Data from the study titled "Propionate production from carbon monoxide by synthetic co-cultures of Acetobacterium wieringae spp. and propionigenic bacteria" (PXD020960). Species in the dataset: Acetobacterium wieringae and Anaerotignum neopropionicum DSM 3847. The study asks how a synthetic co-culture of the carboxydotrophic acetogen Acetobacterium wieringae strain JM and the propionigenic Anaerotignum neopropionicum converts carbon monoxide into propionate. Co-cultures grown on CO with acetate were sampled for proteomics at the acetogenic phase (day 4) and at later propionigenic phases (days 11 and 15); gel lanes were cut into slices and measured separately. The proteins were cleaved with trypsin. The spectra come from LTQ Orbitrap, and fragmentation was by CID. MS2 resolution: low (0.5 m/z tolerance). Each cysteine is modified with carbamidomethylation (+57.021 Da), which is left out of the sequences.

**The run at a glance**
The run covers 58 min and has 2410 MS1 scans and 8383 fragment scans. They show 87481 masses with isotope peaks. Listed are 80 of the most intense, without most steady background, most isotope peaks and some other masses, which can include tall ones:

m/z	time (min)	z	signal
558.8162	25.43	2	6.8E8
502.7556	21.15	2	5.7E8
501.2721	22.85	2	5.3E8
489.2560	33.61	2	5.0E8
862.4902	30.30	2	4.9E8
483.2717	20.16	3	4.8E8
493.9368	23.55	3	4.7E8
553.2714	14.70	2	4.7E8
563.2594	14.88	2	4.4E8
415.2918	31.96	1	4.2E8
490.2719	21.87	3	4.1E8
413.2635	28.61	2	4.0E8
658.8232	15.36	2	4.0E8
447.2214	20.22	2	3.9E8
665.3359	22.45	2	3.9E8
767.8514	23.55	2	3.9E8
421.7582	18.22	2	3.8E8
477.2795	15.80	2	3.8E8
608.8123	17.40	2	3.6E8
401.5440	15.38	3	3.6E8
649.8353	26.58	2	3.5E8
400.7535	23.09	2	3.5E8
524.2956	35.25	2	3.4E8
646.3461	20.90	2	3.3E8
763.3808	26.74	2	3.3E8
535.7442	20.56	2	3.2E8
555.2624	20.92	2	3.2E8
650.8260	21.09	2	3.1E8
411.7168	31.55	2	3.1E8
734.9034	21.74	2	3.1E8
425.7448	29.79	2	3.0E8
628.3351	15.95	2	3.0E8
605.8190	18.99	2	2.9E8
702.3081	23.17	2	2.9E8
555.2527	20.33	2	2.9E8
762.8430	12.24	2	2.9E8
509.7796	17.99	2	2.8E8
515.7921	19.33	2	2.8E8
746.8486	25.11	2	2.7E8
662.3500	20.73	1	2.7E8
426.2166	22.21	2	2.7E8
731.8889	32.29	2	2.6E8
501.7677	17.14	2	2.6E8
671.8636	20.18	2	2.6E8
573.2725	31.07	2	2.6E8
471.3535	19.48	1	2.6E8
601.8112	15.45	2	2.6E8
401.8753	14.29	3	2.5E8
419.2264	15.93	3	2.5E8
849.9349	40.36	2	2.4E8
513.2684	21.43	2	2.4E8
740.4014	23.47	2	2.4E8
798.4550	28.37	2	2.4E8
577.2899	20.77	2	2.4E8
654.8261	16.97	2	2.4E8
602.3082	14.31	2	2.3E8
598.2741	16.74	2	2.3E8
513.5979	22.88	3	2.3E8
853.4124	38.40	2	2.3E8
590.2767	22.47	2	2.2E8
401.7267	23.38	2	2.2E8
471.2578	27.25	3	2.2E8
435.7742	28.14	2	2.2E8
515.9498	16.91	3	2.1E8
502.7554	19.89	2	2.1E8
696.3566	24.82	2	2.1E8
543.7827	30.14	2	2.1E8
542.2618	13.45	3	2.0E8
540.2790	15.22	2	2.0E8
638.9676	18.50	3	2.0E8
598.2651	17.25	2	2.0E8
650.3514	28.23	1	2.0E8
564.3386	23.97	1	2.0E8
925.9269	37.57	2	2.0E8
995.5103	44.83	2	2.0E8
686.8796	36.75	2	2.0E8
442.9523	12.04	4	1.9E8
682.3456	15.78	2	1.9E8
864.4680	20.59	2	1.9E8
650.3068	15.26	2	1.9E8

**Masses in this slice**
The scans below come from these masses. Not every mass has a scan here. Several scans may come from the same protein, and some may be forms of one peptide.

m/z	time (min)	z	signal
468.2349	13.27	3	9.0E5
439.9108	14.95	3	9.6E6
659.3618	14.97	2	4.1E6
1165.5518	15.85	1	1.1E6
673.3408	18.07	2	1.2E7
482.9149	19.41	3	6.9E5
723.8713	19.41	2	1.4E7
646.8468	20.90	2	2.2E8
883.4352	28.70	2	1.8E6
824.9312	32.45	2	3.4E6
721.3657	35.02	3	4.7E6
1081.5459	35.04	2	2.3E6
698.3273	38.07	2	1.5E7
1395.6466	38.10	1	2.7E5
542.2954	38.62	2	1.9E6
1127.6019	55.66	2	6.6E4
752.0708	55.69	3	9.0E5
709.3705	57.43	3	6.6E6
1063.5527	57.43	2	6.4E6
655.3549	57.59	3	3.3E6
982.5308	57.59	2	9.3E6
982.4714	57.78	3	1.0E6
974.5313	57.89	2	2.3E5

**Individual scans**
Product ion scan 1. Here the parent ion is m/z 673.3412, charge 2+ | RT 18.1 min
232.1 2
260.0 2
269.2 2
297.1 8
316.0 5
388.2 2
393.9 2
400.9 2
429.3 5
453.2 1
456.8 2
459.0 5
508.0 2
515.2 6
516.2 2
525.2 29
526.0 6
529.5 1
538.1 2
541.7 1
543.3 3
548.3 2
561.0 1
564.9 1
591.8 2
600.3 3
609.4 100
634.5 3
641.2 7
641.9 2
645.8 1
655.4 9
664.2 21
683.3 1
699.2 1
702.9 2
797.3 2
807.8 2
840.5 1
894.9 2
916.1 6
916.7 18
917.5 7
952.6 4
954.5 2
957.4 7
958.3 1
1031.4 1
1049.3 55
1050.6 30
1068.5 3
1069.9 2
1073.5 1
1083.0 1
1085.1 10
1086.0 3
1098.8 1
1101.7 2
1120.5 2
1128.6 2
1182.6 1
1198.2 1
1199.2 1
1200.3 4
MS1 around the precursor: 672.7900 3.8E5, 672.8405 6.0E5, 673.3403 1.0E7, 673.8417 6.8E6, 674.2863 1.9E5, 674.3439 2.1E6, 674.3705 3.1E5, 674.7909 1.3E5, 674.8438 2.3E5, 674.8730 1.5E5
Suggested sequence: GAPAPGSTENAFVK
Estimated confidence: 90%
Protein: Glycosyl hydrolase family 98 putative carbohydrate-binding module domain-containing protein (FXB42_00115, A0A5D0WUU6)
Ions assigned: 297.1 [b4] | 525.2 [y10²⁺] | 609.4 [y12²⁺] | 664.2 [prec-H2O²⁺] | 952.6 [y9] | 1049.3 [y10] | 1120.5 [y11]

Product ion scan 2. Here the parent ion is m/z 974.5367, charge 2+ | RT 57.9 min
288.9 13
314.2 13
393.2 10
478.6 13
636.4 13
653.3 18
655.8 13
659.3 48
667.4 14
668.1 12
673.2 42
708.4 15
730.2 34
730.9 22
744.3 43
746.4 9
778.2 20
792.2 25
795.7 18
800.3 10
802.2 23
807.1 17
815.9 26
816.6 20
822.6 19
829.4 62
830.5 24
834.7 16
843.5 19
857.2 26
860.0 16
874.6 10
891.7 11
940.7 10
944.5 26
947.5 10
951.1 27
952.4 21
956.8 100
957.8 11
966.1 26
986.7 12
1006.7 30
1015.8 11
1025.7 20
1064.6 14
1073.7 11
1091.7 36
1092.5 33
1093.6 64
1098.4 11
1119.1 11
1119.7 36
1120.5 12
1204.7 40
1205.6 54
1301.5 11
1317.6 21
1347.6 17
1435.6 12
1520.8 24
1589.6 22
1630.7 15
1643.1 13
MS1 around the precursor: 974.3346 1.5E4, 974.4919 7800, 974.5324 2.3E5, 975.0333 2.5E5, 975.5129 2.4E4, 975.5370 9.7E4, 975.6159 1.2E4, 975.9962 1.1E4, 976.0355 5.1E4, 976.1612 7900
Suggested sequence: GMEPTDLLFDPLFIVIK
Estimated confidence: 90%
Protein: Carbon monoxide dehydrogenase (FXB42_03310, A0A5D0WWA0)
Ions assigned: 659.3 [y11²⁺] | 744.3 [b7] | 815.9 [y14²⁺] | 829.4 [y7] | 830.5 [y7 isotope] | 857.2 [b8] | 944.5 [y8] | 1091.7 [y9] | 1119.7 [b10] | 1204.7 [y10] | 1317.6 [y11] | 1589.6 [b14] | 1630.7 [y14]

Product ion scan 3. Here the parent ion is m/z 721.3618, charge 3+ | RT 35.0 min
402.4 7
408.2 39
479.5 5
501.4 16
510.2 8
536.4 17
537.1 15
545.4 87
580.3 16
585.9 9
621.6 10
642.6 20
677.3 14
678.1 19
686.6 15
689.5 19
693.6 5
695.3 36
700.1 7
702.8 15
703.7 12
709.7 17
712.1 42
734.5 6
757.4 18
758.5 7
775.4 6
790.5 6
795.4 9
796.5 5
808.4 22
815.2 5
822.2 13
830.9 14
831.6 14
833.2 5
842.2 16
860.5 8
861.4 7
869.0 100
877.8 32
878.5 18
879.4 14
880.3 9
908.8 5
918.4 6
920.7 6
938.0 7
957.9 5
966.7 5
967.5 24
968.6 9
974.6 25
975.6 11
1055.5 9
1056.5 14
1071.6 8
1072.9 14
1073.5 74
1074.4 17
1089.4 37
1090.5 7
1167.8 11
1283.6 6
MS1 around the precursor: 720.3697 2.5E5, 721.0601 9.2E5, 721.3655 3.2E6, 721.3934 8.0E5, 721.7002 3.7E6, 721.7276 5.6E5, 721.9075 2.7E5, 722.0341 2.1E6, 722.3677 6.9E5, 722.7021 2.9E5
Suggested sequence: ILQENFDNVPIALDTANM(+15.99)K
Estimated confidence: 50%
Other contenders: LLQENFDNVPIALDTANM(+15.99)K, probability 50%
Leucine and isoleucine cannot be told apart here.
Protein: Carbon monoxide dehydrogenase (FXB42_03310, A0A5D0WWA0)
Ions assigned for the first candidate: 408.2 [y3] | 536.4 [y10-H2O²⁺] | 545.4 [y10²⁺] | 580.3 [y5 or b5-H2O] | 585.9 [b10²⁺ or y11-H2O²⁺] | 642.6 [b11²⁺] | 677.3 [y6-H2O] | 678.1 [b12²⁺] | 695.3 [y6] | 709.7 [y13²⁺] | 734.5 [b13²⁺] | 790.5 [y7-H2O] | 808.4 [y7] | 830.9 [y15-H2O²⁺] | 860.5 [b7] | 869.0 [b16-H2O²⁺] | 877.8 [b16²⁺] | 879.4 [y8] | 880.3 [y8 isotope] | 1055.5 [b9-H2O] | 1056.5 [b9-NH3] | 1071.6 [y10-H2O] | 1073.5 [b9] | 1074.4 [b9 isotope] | 1089.4 [y10] | 1090.5 [y10 isotope] | 1283.6 [b11]

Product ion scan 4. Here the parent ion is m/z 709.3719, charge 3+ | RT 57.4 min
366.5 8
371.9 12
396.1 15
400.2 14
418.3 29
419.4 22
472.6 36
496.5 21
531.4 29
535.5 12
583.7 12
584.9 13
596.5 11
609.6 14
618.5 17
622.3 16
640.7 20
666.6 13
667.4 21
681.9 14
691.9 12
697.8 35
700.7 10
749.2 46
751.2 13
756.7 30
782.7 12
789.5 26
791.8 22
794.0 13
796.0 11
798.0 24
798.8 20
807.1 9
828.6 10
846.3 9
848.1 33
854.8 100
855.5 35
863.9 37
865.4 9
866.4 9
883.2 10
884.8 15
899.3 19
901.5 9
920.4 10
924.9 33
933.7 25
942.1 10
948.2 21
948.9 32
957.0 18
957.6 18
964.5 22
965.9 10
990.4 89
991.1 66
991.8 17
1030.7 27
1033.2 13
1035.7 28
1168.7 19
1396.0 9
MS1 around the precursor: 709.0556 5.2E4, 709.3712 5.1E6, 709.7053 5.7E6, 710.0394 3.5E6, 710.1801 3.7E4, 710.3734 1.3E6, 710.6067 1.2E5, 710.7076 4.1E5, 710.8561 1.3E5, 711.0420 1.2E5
Suggested sequence: NVGENPDLEQALDTVLSAIK
Estimated confidence: 90%
Protein: Glycosyl hydrolase family 98 putative carbohydrate-binding module domain-containing protein (FXB42_00115, A0A5D0WUU6)
Ions assigned: 366.5 [y7²⁺] | 400.2 [b4] | 418.3 [y4] | 531.4 [y5] | 640.7 [b12²⁺] | 749.2 [b14²⁺] | 789.5 [b15-H2O²⁺] | 807.1 [y15²⁺] | 828.6 [y8-H2O] | 854.8 [b16²⁺] | 863.9 [y16²⁺] | 924.9 [b18-H2O²⁺] | 957.0 [y18²⁺] | 990.4 [b19²⁺] | 1030.7 [y10]

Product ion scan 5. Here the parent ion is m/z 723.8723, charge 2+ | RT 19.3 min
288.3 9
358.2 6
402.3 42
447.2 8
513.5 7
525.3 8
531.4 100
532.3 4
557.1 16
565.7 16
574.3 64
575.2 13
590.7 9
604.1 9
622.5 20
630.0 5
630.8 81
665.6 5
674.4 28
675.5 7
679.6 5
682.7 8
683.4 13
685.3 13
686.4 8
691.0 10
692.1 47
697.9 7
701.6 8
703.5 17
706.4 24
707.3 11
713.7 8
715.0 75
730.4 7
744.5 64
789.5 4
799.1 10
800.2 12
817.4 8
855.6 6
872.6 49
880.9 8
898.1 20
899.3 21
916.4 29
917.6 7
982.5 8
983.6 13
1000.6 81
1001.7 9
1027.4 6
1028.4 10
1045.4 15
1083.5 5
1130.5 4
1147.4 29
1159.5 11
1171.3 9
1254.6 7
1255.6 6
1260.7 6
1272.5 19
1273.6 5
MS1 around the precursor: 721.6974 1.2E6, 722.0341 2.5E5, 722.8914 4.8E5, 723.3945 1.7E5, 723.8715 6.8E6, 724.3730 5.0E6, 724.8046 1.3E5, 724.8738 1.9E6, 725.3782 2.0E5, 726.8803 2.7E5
Suggested sequence: VSIM(+15.99)QQNVENLR
Estimated confidence: 99%
Protein: High-affinity zinc uptake system binding-protein ZnuA (znuA, A0A1F2PJB6)
Ions assigned: 288.3 [y2] | 402.3 [y3] | 447.2 [b4] | 531.4 [y4] | 532.3 [y4 isotope] | 557.1 [b5-H2O] | 574.3 [y9²⁺] | 630.8 [y10²⁺] | 674.4 [y11²⁺] | 685.3 [b6-H2O] | 703.5 [b6] | 715.0 [prec-H2O²⁺] | 744.5 [y6] | 789.5 [a7] | 817.4 [b7] | 855.6 [y7-NH3] | 872.6 [y7] | 916.4 [b8] | 917.6 [b8 isotope] | 982.5 [y8-H2O] | 1000.6 [y8] | 1001.7 [y8 isotope] | 1027.4 [b9-H2O] | 1028.4 [b9-NH3] | 1045.4 [b9] | 1130.5 [y9-NH3] | 1147.4 [y9] | 1159.5 [b10] | 1254.6 [b11-H2O] | 1260.7 [y10] | 1272.5 [b11] | 1273.6 [b11 isotope]

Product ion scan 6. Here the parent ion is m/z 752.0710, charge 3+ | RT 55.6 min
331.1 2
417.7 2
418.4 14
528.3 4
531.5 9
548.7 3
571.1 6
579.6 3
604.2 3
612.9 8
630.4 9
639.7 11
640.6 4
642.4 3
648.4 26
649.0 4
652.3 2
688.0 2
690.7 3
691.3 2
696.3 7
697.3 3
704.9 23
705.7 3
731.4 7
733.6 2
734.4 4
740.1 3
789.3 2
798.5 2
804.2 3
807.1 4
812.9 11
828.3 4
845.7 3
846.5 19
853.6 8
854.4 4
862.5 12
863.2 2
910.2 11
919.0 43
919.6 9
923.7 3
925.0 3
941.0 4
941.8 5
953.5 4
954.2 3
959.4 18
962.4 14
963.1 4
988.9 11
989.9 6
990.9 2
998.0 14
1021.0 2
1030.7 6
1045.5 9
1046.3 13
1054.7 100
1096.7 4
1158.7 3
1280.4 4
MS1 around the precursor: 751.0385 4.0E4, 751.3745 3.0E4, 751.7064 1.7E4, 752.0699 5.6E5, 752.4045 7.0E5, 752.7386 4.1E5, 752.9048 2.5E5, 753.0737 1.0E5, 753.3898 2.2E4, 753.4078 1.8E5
Against scan 4, this peptide measures about 128.10 Da heavier. The peaks in common include scan 4's y4, y5, y10 and y15²⁺. Shifted by that mass, divided by the ion's charge: scan 4's b4 to 528.3 (b5 here), b12²⁺ to 704.9 (b13²⁺ here), b14²⁺ to 812.9 (b15²⁺ here), b16²⁺ to 919.0 (b17²⁺ here), b19²⁺ to 1054.7 (b20²⁺ here).
Suggested sequence: KNVGENPDLEQALDTVLSAIK
Estimated confidence: 99%
Protein: Glycosyl hydrolase family 98 putative carbohydrate-binding module domain-containing protein (FXB42_00115, A0A5D0WUU6)
Ions assigned: 331.1 [y3] | 418.4 [y4] | 528.3 [b5] | 531.5 [y5] | 548.7 [b10²⁺] | 612.9 [b11²⁺] | 630.4 [y6] | 639.7 [b12-H2O²⁺ or b12-NH3²⁺] | 642.4 [b6] | 648.4 [b12²⁺] | 704.9 [b13²⁺] | 731.4 [y7] | 807.1 [y15²⁺] | 812.9 [b15²⁺] | 846.5 [y8] | 862.5 [b16²⁺] | 910.2 [b17-H2O²⁺] | 919.0 [b17²⁺] | 959.4 [y9] | 962.4 [b18²⁺] | 988.9 [b19-H2O²⁺] | 1030.7 [y10] | 1045.5 [b20-H2O²⁺] | 1054.7 [b20²⁺] | 1158.7 [y11]

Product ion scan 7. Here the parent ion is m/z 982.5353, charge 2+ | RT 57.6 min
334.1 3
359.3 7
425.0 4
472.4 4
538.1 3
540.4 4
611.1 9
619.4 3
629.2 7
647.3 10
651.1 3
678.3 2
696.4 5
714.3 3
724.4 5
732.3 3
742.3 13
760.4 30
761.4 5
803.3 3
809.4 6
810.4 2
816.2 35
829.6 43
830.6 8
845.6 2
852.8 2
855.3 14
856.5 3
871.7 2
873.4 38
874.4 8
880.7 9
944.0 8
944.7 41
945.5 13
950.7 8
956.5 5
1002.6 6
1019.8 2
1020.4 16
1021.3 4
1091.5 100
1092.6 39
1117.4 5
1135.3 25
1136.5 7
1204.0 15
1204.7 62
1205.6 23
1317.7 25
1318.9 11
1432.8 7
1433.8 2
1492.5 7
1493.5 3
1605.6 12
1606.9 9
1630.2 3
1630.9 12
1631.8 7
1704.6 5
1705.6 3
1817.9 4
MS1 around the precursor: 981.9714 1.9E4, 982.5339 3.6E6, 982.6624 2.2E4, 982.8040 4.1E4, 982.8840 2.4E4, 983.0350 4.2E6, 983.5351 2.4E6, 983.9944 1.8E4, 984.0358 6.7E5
Relative to scan 2, this peptide measures about 16.00 Da heavier. Shared peaks include scan 2's y7, y8, y9, y10, y11, y14 and y14²⁺. Shifted by that mass: scan 2's b7 to 760.4, b8 to 873.4, b10 to 1135.3, b14 to 1605.6.
Suggested sequence: GM(+15.99)EPTDLLFDPLFIVIK
Estimated confidence: 90%
Protein: Carbon monoxide dehydrogenase (FXB42_03310, A0A5D0WWA0)
Ions assigned: 334.1 [b3] | 359.3 [y3] | 472.4 [y4] | 619.4 [y5] | 629.2 [b6-H2O] | 647.3 [b6] | 714.3 [y6-H2O] | 742.3 [b7-H2O] | 760.4 [b7] | 761.4 [b7 isotope] | 816.2 [y14²⁺] | 829.6 [y7] | 830.6 [y7 isotope] | 855.3 [b8-H2O] | 873.4 [b8] | 874.4 [b8 isotope] | 880.7 [y15²⁺] | 944.7 [y8] | 945.5 [y8 isotope] | 1002.6 [b9-H2O] | 1020.4 [b9] | 1021.3 [b9 isotope] | 1091.5 [y9] | 1092.6 [y9 isotope] | 1117.4 [b10-H2O] | 1135.3 [b10] | 1136.5 [b10 isotope] | 1204.7 [y10] | 1205.6 [y10 isotope] | 1317.7 [y11] | 1318.9 [y11 isotope] | 1432.8 [y12] | 1433.8 [y12 isotope] | 1492.5 [b13] | 1493.5 [b13 isotope] | 1605.6 [b14] | 1630.9 [y14] | 1631.8 [y14 isotope] | 1817.9 [b16]

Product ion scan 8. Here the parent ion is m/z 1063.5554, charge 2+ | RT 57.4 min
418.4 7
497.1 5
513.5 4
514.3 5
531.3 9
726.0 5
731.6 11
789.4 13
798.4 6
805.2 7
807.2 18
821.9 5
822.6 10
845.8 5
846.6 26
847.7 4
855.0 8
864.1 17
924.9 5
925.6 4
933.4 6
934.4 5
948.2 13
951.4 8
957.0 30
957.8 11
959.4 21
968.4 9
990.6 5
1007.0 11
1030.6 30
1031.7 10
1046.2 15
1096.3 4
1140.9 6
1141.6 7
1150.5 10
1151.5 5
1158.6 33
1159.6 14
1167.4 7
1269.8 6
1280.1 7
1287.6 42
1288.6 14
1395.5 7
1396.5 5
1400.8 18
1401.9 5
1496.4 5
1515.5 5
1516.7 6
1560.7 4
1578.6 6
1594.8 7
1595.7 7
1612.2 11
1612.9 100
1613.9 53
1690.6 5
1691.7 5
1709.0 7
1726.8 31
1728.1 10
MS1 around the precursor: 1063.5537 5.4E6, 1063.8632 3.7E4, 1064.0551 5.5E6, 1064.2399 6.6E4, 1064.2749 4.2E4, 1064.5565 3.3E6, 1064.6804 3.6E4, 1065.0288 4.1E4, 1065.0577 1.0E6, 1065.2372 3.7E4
Same neutral mass as scan 4, at another charge and at about the same time. Recurring here: that scan's y4, y5, y10, y15²⁺, y16²⁺ and y18²⁺.
Suggested sequence: NVGENPDLEQALDTVLSAIK
Estimated confidence: 99%
Protein: Glycosyl hydrolase family 98 putative carbohydrate-binding module domain-containing protein (FXB42_00115, A0A5D0WUU6)
Ions assigned: 418.4 [y4] | 497.1 [b5-NH3] | 531.3 [y5] | 731.6 [y7] | 807.2 [y15²⁺] | 822.6 [b8-NH3] | 846.6 [y8] | 847.7 [y8 isotope] | 855.0 [y16-H2O²⁺] | 864.1 [y16²⁺] | 948.2 [y18-H2O²⁺] | 951.4 [b9-NH3] | 957.0 [y18²⁺] | 959.4 [y9] | 968.4 [b9] | 1007.0 [y19²⁺] | 1030.6 [y10] | 1031.7 [y10 isotope] | 1096.3 [b10] | 1141.6 [y11-NH3] | 1150.5 [b11-NH3] | 1151.5 [b11-NH3 isotope] | 1158.6 [y11] | 1159.6 [y11 isotope] | 1167.4 [b11] | 1269.8 [y12-H2O] | 1287.6 [y12] | 1288.6 [y12 isotope] | 1395.5 [b13] | 1396.5 [b13 isotope] | 1400.8 [y13] | 1401.9 [y13 isotope] | 1578.6 [b15-NH3] | 1594.8 [y15-H2O] | 1612.9 [y15] | 1613.9 [y15 isotope] | 1726.8 [y16]

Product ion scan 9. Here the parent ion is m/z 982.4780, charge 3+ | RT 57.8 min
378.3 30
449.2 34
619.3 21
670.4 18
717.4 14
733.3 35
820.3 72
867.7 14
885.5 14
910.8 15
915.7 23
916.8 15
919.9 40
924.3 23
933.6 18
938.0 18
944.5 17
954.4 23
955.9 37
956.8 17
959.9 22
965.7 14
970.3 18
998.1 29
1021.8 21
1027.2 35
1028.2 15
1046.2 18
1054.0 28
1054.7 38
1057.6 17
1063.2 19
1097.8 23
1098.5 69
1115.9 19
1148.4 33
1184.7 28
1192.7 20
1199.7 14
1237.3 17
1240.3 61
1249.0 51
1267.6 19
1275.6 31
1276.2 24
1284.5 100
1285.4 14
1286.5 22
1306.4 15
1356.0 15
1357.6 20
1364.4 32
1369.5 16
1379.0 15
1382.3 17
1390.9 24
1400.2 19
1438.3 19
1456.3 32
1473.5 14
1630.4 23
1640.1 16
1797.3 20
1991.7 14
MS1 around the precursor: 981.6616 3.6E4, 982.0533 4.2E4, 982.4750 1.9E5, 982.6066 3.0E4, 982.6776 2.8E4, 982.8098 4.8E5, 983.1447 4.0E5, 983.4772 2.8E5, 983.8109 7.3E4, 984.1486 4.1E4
Suggested sequence: GLYDECFAAATSAVDLLNTLSNGLACAK
Estimated confidence: 99%
Protein: Glycosyl hydrolase family 98 putative carbohydrate-binding module domain-containing protein (FXB42_00115, A0A5D0WUU6)
Ions assigned: 378.3 [y3] | 449.2 [y4 or b4] | 619.3 [y6] | 733.3 [y7] | 820.3 [y8] | 885.5 [b7] | 924.3 [y18²⁺] | 933.6 [y9] | 959.9 [y19²⁺] | 998.1 [b19-H2O²⁺] | 1027.2 [b9] | 1028.2 [b9 isotope] | 1054.7 [b20-H2O²⁺] | 1098.5 [b10] | 1148.4 [y11] | 1184.7 [y23²⁺] | 1192.7 [b23²⁺] | 1199.7 [b11] | 1240.3 [b24-H2O²⁺ or y24-H2O²⁺] | 1249.0 [b24²⁺ or y24²⁺] | 1275.6 [b25-H2O²⁺] | 1284.5 [b25²⁺] | 1286.5 [b12] | 1306.4 [y25²⁺] | 1357.6 [b13] | 1364.4 [b26²⁺] | 1379.0 [y26-H2O²⁺] | 1400.2 [b27²⁺]

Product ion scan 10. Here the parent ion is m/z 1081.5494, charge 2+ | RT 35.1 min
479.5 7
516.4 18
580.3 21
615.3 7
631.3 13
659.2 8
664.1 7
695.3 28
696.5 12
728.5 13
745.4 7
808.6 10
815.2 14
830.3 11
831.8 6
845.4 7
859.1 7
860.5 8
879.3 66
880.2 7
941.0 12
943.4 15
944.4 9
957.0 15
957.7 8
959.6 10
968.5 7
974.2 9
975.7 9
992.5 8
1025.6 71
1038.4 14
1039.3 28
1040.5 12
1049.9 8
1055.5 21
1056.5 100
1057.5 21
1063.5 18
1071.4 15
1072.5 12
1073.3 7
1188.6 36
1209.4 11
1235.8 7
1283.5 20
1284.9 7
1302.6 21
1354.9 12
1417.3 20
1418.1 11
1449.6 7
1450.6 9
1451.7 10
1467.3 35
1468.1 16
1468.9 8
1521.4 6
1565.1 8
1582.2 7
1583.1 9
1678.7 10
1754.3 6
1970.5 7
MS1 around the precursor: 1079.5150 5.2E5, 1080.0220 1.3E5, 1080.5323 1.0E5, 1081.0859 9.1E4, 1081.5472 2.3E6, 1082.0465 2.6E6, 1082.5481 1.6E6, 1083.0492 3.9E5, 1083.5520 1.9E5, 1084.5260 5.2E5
Suggested sequence: ILQENFDNVPIALDTANM(+15.99)K
Estimated confidence: 50%
Other contenders: LLQENFDNVPIALDTANM(+15.99)K, probability 50%
Leucine and isoleucine cannot be told apart here.
Protein: Carbon monoxide dehydrogenase (FXB42_03310, A0A5D0WWA0)
Ions assigned for the first candidate: 580.3 [y5 or b5-H2O] | 695.3 [y6] | 745.4 [b6] | 860.5 [b7] | 879.3 [y8] | 880.2 [y8 isotope] | 959.6 [y17-H2O²⁺] | 968.5 [y17²⁺] | 974.2 [b8] | 992.5 [y9] | 1055.5 [b9-H2O] | 1056.5 [b9-NH3] | 1057.5 [b9-NH3 isotope] | 1071.4 [y10-H2O] | 1188.6 [y11] | 1283.5 [b11] | 1302.6 [y12] | 1449.6 [b13-H2O] | 1450.6 [b13-NH3] | 1678.7 [y15]

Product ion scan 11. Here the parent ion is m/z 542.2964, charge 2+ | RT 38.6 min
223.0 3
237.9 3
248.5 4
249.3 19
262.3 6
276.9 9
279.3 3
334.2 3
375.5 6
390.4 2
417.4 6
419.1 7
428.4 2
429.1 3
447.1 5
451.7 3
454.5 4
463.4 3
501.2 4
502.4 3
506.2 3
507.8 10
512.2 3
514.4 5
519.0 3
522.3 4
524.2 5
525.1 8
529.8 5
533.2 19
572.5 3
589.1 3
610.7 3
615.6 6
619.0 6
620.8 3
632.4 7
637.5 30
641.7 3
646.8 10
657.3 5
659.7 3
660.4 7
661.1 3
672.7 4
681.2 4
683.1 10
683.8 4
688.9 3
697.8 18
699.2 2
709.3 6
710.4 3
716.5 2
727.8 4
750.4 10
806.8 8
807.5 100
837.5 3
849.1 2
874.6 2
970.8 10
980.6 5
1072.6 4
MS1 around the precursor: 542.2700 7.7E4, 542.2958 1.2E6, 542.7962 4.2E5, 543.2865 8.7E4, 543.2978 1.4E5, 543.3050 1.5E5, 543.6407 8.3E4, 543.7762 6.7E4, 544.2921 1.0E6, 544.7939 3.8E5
Suggested sequence: LYGLDFISR
Estimated confidence: 99%
Protein: Glycosyl hydrolase family 98 putative carbohydrate-binding module domain-containing protein (FXB42_00115, A0A5D0WUU6)
Ions assigned: 249.3 [a2] | 262.3 [y2] | 276.9 [b2] | 334.2 [b3] | 522.3 [y4] | 533.2 [prec-H2O²⁺] | 637.5 [y5] | 709.3 [b6] | 710.4 [b6 isotope] | 750.4 [y6] | 807.5 [y7] | 970.8 [y8]

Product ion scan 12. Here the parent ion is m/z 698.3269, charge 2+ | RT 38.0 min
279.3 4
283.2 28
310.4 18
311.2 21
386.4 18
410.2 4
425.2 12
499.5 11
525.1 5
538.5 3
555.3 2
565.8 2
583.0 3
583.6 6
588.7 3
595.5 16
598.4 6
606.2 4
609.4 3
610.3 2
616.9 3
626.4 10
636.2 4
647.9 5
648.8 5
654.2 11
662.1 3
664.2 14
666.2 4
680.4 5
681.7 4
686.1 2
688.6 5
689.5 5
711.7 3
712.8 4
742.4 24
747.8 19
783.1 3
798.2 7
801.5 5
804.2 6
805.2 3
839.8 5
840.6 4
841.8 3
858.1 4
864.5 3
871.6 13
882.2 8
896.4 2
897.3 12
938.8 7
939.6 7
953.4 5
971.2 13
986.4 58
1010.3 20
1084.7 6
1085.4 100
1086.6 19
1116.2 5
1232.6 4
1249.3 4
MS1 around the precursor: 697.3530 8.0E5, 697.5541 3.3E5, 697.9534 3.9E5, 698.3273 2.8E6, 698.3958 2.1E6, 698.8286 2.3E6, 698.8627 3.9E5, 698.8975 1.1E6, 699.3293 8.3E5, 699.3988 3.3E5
Suggested sequence: YFVDEFGLDYK
Estimated confidence: 99%
Protein: High-affinity zinc uptake system binding-protein ZnuA (znuA, A0A1F2PJB6)
Ions assigned: 283.2 [a2] | 310.4 [y2] | 311.2 [b2] | 410.2 [b3] | 425.2 [y3] | 525.1 [b4] | 538.5 [y4] | 595.5 [y5] | 626.4 [a5] | 636.2 [b5-H2O] | 654.2 [b5] | 742.4 [y6] | 801.5 [b6] | 871.6 [y7] | 953.4 [b8-H2O] | 971.2 [b8] | 986.4 [y8] | 1085.4 [y9] | 1232.6 [y10]

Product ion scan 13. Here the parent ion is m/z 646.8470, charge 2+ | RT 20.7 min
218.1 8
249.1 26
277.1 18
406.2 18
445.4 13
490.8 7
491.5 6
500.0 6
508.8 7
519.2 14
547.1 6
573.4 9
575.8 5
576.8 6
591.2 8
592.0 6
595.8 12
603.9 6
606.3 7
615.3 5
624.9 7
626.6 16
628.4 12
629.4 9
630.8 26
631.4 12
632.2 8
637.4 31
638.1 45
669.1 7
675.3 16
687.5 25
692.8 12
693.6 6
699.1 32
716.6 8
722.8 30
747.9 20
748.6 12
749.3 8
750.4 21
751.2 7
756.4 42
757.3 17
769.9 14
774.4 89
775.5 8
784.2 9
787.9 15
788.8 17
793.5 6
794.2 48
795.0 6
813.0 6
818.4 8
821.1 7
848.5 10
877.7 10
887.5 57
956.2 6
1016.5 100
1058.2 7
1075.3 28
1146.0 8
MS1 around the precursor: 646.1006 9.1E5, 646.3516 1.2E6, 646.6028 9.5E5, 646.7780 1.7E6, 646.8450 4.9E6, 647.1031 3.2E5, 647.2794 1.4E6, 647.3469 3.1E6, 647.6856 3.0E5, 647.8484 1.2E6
Suggested sequence: YIELSNQNIAK
Estimated confidence: 99%
Protein: High-affinity zinc uptake system binding-protein ZnuA (znuA, A0A1F2PJB6)
Ions assigned: 218.1 [y2] | 249.1 [a2] | 277.1 [b2] | 406.2 [b3] | 445.4 [y4] | 508.8 [y9²⁺] | 519.2 [b4] | 573.4 [y5] | 606.3 [b5] | 638.1 [prec-H2O²⁺] | 687.5 [y6] | 774.4 [y7] | 775.5 [y7 isotope] | 848.5 [b7] | 887.5 [y8] | 1016.5 [y9]

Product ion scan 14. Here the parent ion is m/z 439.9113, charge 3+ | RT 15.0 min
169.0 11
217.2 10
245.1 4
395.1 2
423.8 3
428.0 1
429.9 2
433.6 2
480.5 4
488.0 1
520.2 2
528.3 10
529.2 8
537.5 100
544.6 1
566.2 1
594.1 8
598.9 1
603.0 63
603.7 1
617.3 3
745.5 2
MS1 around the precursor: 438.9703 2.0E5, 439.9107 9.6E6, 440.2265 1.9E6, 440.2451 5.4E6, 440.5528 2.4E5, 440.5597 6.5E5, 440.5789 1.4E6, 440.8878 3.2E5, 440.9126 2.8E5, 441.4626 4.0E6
Suggested sequence: LMNTIKENNIK
Estimated confidence: 99%
Protein: High-affinity zinc uptake system binding-protein ZnuA (znuA, A0A1F2PJB6)
Ions assigned: 217.2 [a2] | 245.1 [b2] | 480.5 [y8²⁺] | 528.3 [y9-H2O²⁺] | 537.5 [y9²⁺] | 603.0 [y10²⁺] | 617.3 [y5] | 745.5 [y6]

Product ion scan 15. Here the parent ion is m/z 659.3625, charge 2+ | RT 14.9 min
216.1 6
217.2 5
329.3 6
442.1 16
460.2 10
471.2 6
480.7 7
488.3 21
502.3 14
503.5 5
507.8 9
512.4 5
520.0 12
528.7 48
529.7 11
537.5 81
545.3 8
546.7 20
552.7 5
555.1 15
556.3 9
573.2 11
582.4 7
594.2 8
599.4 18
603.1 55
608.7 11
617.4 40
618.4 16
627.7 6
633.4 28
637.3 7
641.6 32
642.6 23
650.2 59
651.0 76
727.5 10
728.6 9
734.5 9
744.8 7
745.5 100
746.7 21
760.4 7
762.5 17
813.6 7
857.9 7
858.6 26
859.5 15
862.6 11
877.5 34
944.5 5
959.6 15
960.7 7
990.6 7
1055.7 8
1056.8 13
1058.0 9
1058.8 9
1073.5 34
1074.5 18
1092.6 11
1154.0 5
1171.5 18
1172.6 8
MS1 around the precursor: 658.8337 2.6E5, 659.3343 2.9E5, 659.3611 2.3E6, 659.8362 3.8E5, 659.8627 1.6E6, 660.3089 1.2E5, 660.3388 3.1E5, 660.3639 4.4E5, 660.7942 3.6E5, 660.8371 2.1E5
Same neutral mass as scan 14, at another charge and at about the same time. Recurring here: that scan's y5, y6, y9²⁺ and y10²⁺.
Suggested sequence: LMNTIKENNIK
Estimated confidence: 99%
Protein: High-affinity zinc uptake system binding-protein ZnuA (znuA, A0A1F2PJB6)
Ions assigned: 442.1 [b4-H2O] | 460.2 [b4] | 488.3 [y4] | 537.5 [y9²⁺] | 545.3 [a5] | 573.2 [b5] | 599.4 [y5-H2O] | 603.1 [y10²⁺] | 617.4 [y5] | 618.4 [y5 isotope] | 650.2 [prec-H2O²⁺] | 727.5 [y6-H2O] | 745.5 [y6] | 746.7 [y6 isotope] | 813.6 [b7-NH3] | 858.6 [y7] | 859.5 [y7 isotope] | 944.5 [b8] | 959.6 [y8] | 960.7 [y8 isotope] | 1055.7 [y9-H2O] | 1073.5 [y9] | 1074.5 [y9 isotope] | 1171.5 [b10] | 1172.6 [b10 isotope]

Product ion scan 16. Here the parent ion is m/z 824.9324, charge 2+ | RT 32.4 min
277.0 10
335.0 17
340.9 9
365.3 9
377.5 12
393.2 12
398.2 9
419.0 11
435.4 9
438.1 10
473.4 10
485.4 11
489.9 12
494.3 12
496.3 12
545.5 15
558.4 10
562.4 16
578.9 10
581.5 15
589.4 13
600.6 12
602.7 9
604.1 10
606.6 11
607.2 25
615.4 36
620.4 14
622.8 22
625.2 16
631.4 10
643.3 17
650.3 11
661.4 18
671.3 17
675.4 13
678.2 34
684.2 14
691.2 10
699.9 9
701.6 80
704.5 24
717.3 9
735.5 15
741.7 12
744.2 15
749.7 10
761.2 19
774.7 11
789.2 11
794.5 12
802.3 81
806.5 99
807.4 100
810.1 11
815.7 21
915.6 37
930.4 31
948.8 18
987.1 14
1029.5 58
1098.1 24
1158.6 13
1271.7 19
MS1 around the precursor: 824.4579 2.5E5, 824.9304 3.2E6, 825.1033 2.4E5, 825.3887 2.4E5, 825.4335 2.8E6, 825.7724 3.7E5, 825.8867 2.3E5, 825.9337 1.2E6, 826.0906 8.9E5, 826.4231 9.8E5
Suggested sequence: ITYLENLTPINSDR
Estimated confidence: 99%
Protein: Glycosyl hydrolase family 98 putative carbohydrate-binding module domain-containing protein (FXB42_00115, A0A5D0WUU6)
Ions assigned: 377.5 [y3] | 620.4 [b5] | 701.6 [y6] | 717.3 [b6-NH3] | 802.3 [y7] | 915.6 [y8] | 930.4 [b8-H2O] | 1029.5 [y9] | 1158.6 [y10 or b10] | 1271.7 [y11]

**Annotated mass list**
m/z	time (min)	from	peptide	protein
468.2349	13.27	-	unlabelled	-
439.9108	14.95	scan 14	LMNTIKENNIK	znuA
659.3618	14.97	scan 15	LMNTIKENNIK	znuA
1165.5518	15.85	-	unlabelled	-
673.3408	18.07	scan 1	GAPAPGSTENAFVK	Glycosyl hydrolase family 98 putative carbohydrate-binding module domain-containing protein (A0A5D0WUU6)
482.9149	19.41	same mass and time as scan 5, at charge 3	VSIM(+15.99)QQNVENLR	znuA
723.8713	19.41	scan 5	VSIM(+15.99)QQNVENLR	znuA
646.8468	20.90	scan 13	YIELSNQNIAK	znuA
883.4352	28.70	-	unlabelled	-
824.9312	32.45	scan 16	ITYLENLTPINSDR	Glycosyl hydrolase family 98 putative carbohydrate-binding module domain-containing protein (A0A5D0WUU6)
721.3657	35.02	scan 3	ILQENFDNVPIALDTANM(+15.99)K (I or L uncertain)	Carbon monoxide dehydrogenase (A0A5D0WWA0)
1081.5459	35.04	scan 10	ILQENFDNVPIALDTANM(+15.99)K (I or L uncertain)	Carbon monoxide dehydrogenase (A0A5D0WWA0)
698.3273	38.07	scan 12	YFVDEFGLDYK	znuA
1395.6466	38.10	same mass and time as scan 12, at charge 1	YFVDEFGLDYK	znuA
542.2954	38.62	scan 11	LYGLDFISR	Glycosyl hydrolase family 98 putative carbohydrate-binding module domain-containing protein (A0A5D0WUU6)
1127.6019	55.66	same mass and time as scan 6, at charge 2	KNVGENPDLEQALDTVLSAIK	Glycosyl hydrolase family 98 putative carbohydrate-binding module domain-containing protein (A0A5D0WUU6)
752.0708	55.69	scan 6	KNVGENPDLEQALDTVLSAIK	Glycosyl hydrolase family 98 putative carbohydrate-binding module domain-containing protein (A0A5D0WUU6)
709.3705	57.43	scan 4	NVGENPDLEQALDTVLSAIK	Glycosyl hydrolase family 98 putative carbohydrate-binding module domain-containing protein (A0A5D0WUU6)
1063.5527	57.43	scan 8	NVGENPDLEQALDTVLSAIK	Glycosyl hydrolase family 98 putative carbohydrate-binding module domain-containing protein (A0A5D0WUU6)
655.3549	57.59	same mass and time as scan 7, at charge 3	GM(+15.99)EPTDLLFDPLFIVIK	Carbon monoxide dehydrogenase (A0A5D0WWA0)
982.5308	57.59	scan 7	GM(+15.99)EPTDLLFDPLFIVIK	Carbon monoxide dehydrogenase (A0A5D0WWA0)
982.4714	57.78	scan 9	GLYDECFAAATSAVDLLNTLSNGLACAK	Glycosyl hydrolase family 98 putative carbohydrate-binding module domain-containing protein (A0A5D0WUU6)
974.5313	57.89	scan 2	GMEPTDLLFDPLFIVIK	Carbon monoxide dehydrogenase (A0A5D0WWA0)

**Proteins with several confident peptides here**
- Scans 1, 4, 6, 8, 9, 11 and 16: 6 peptides of Glycosyl hydrolase family 98 putative carbohydrate-binding module domain-containing protein (FXB42_00115, A0A5D0WUU6). These scans cover residues 60-73, 377-404, 418-438, 542-550 and 753-766 of its 766 residues.
- Scans 2, 3, 7 and 10: 2 peptides of Carbon monoxide dehydrogenase (FXB42_03310, A0A5D0WWA0). These scans cover residues 66-84 and 155-171 of its 261 residues.
- Scans 5, 12, 13, 14 and 15: 4 peptides of High-affinity zinc uptake system binding-protein ZnuA (znuA, A0A1F2PJB6). These scans cover residues 229-239, 259-269, 273-283 and 314-325 of its 331 residues.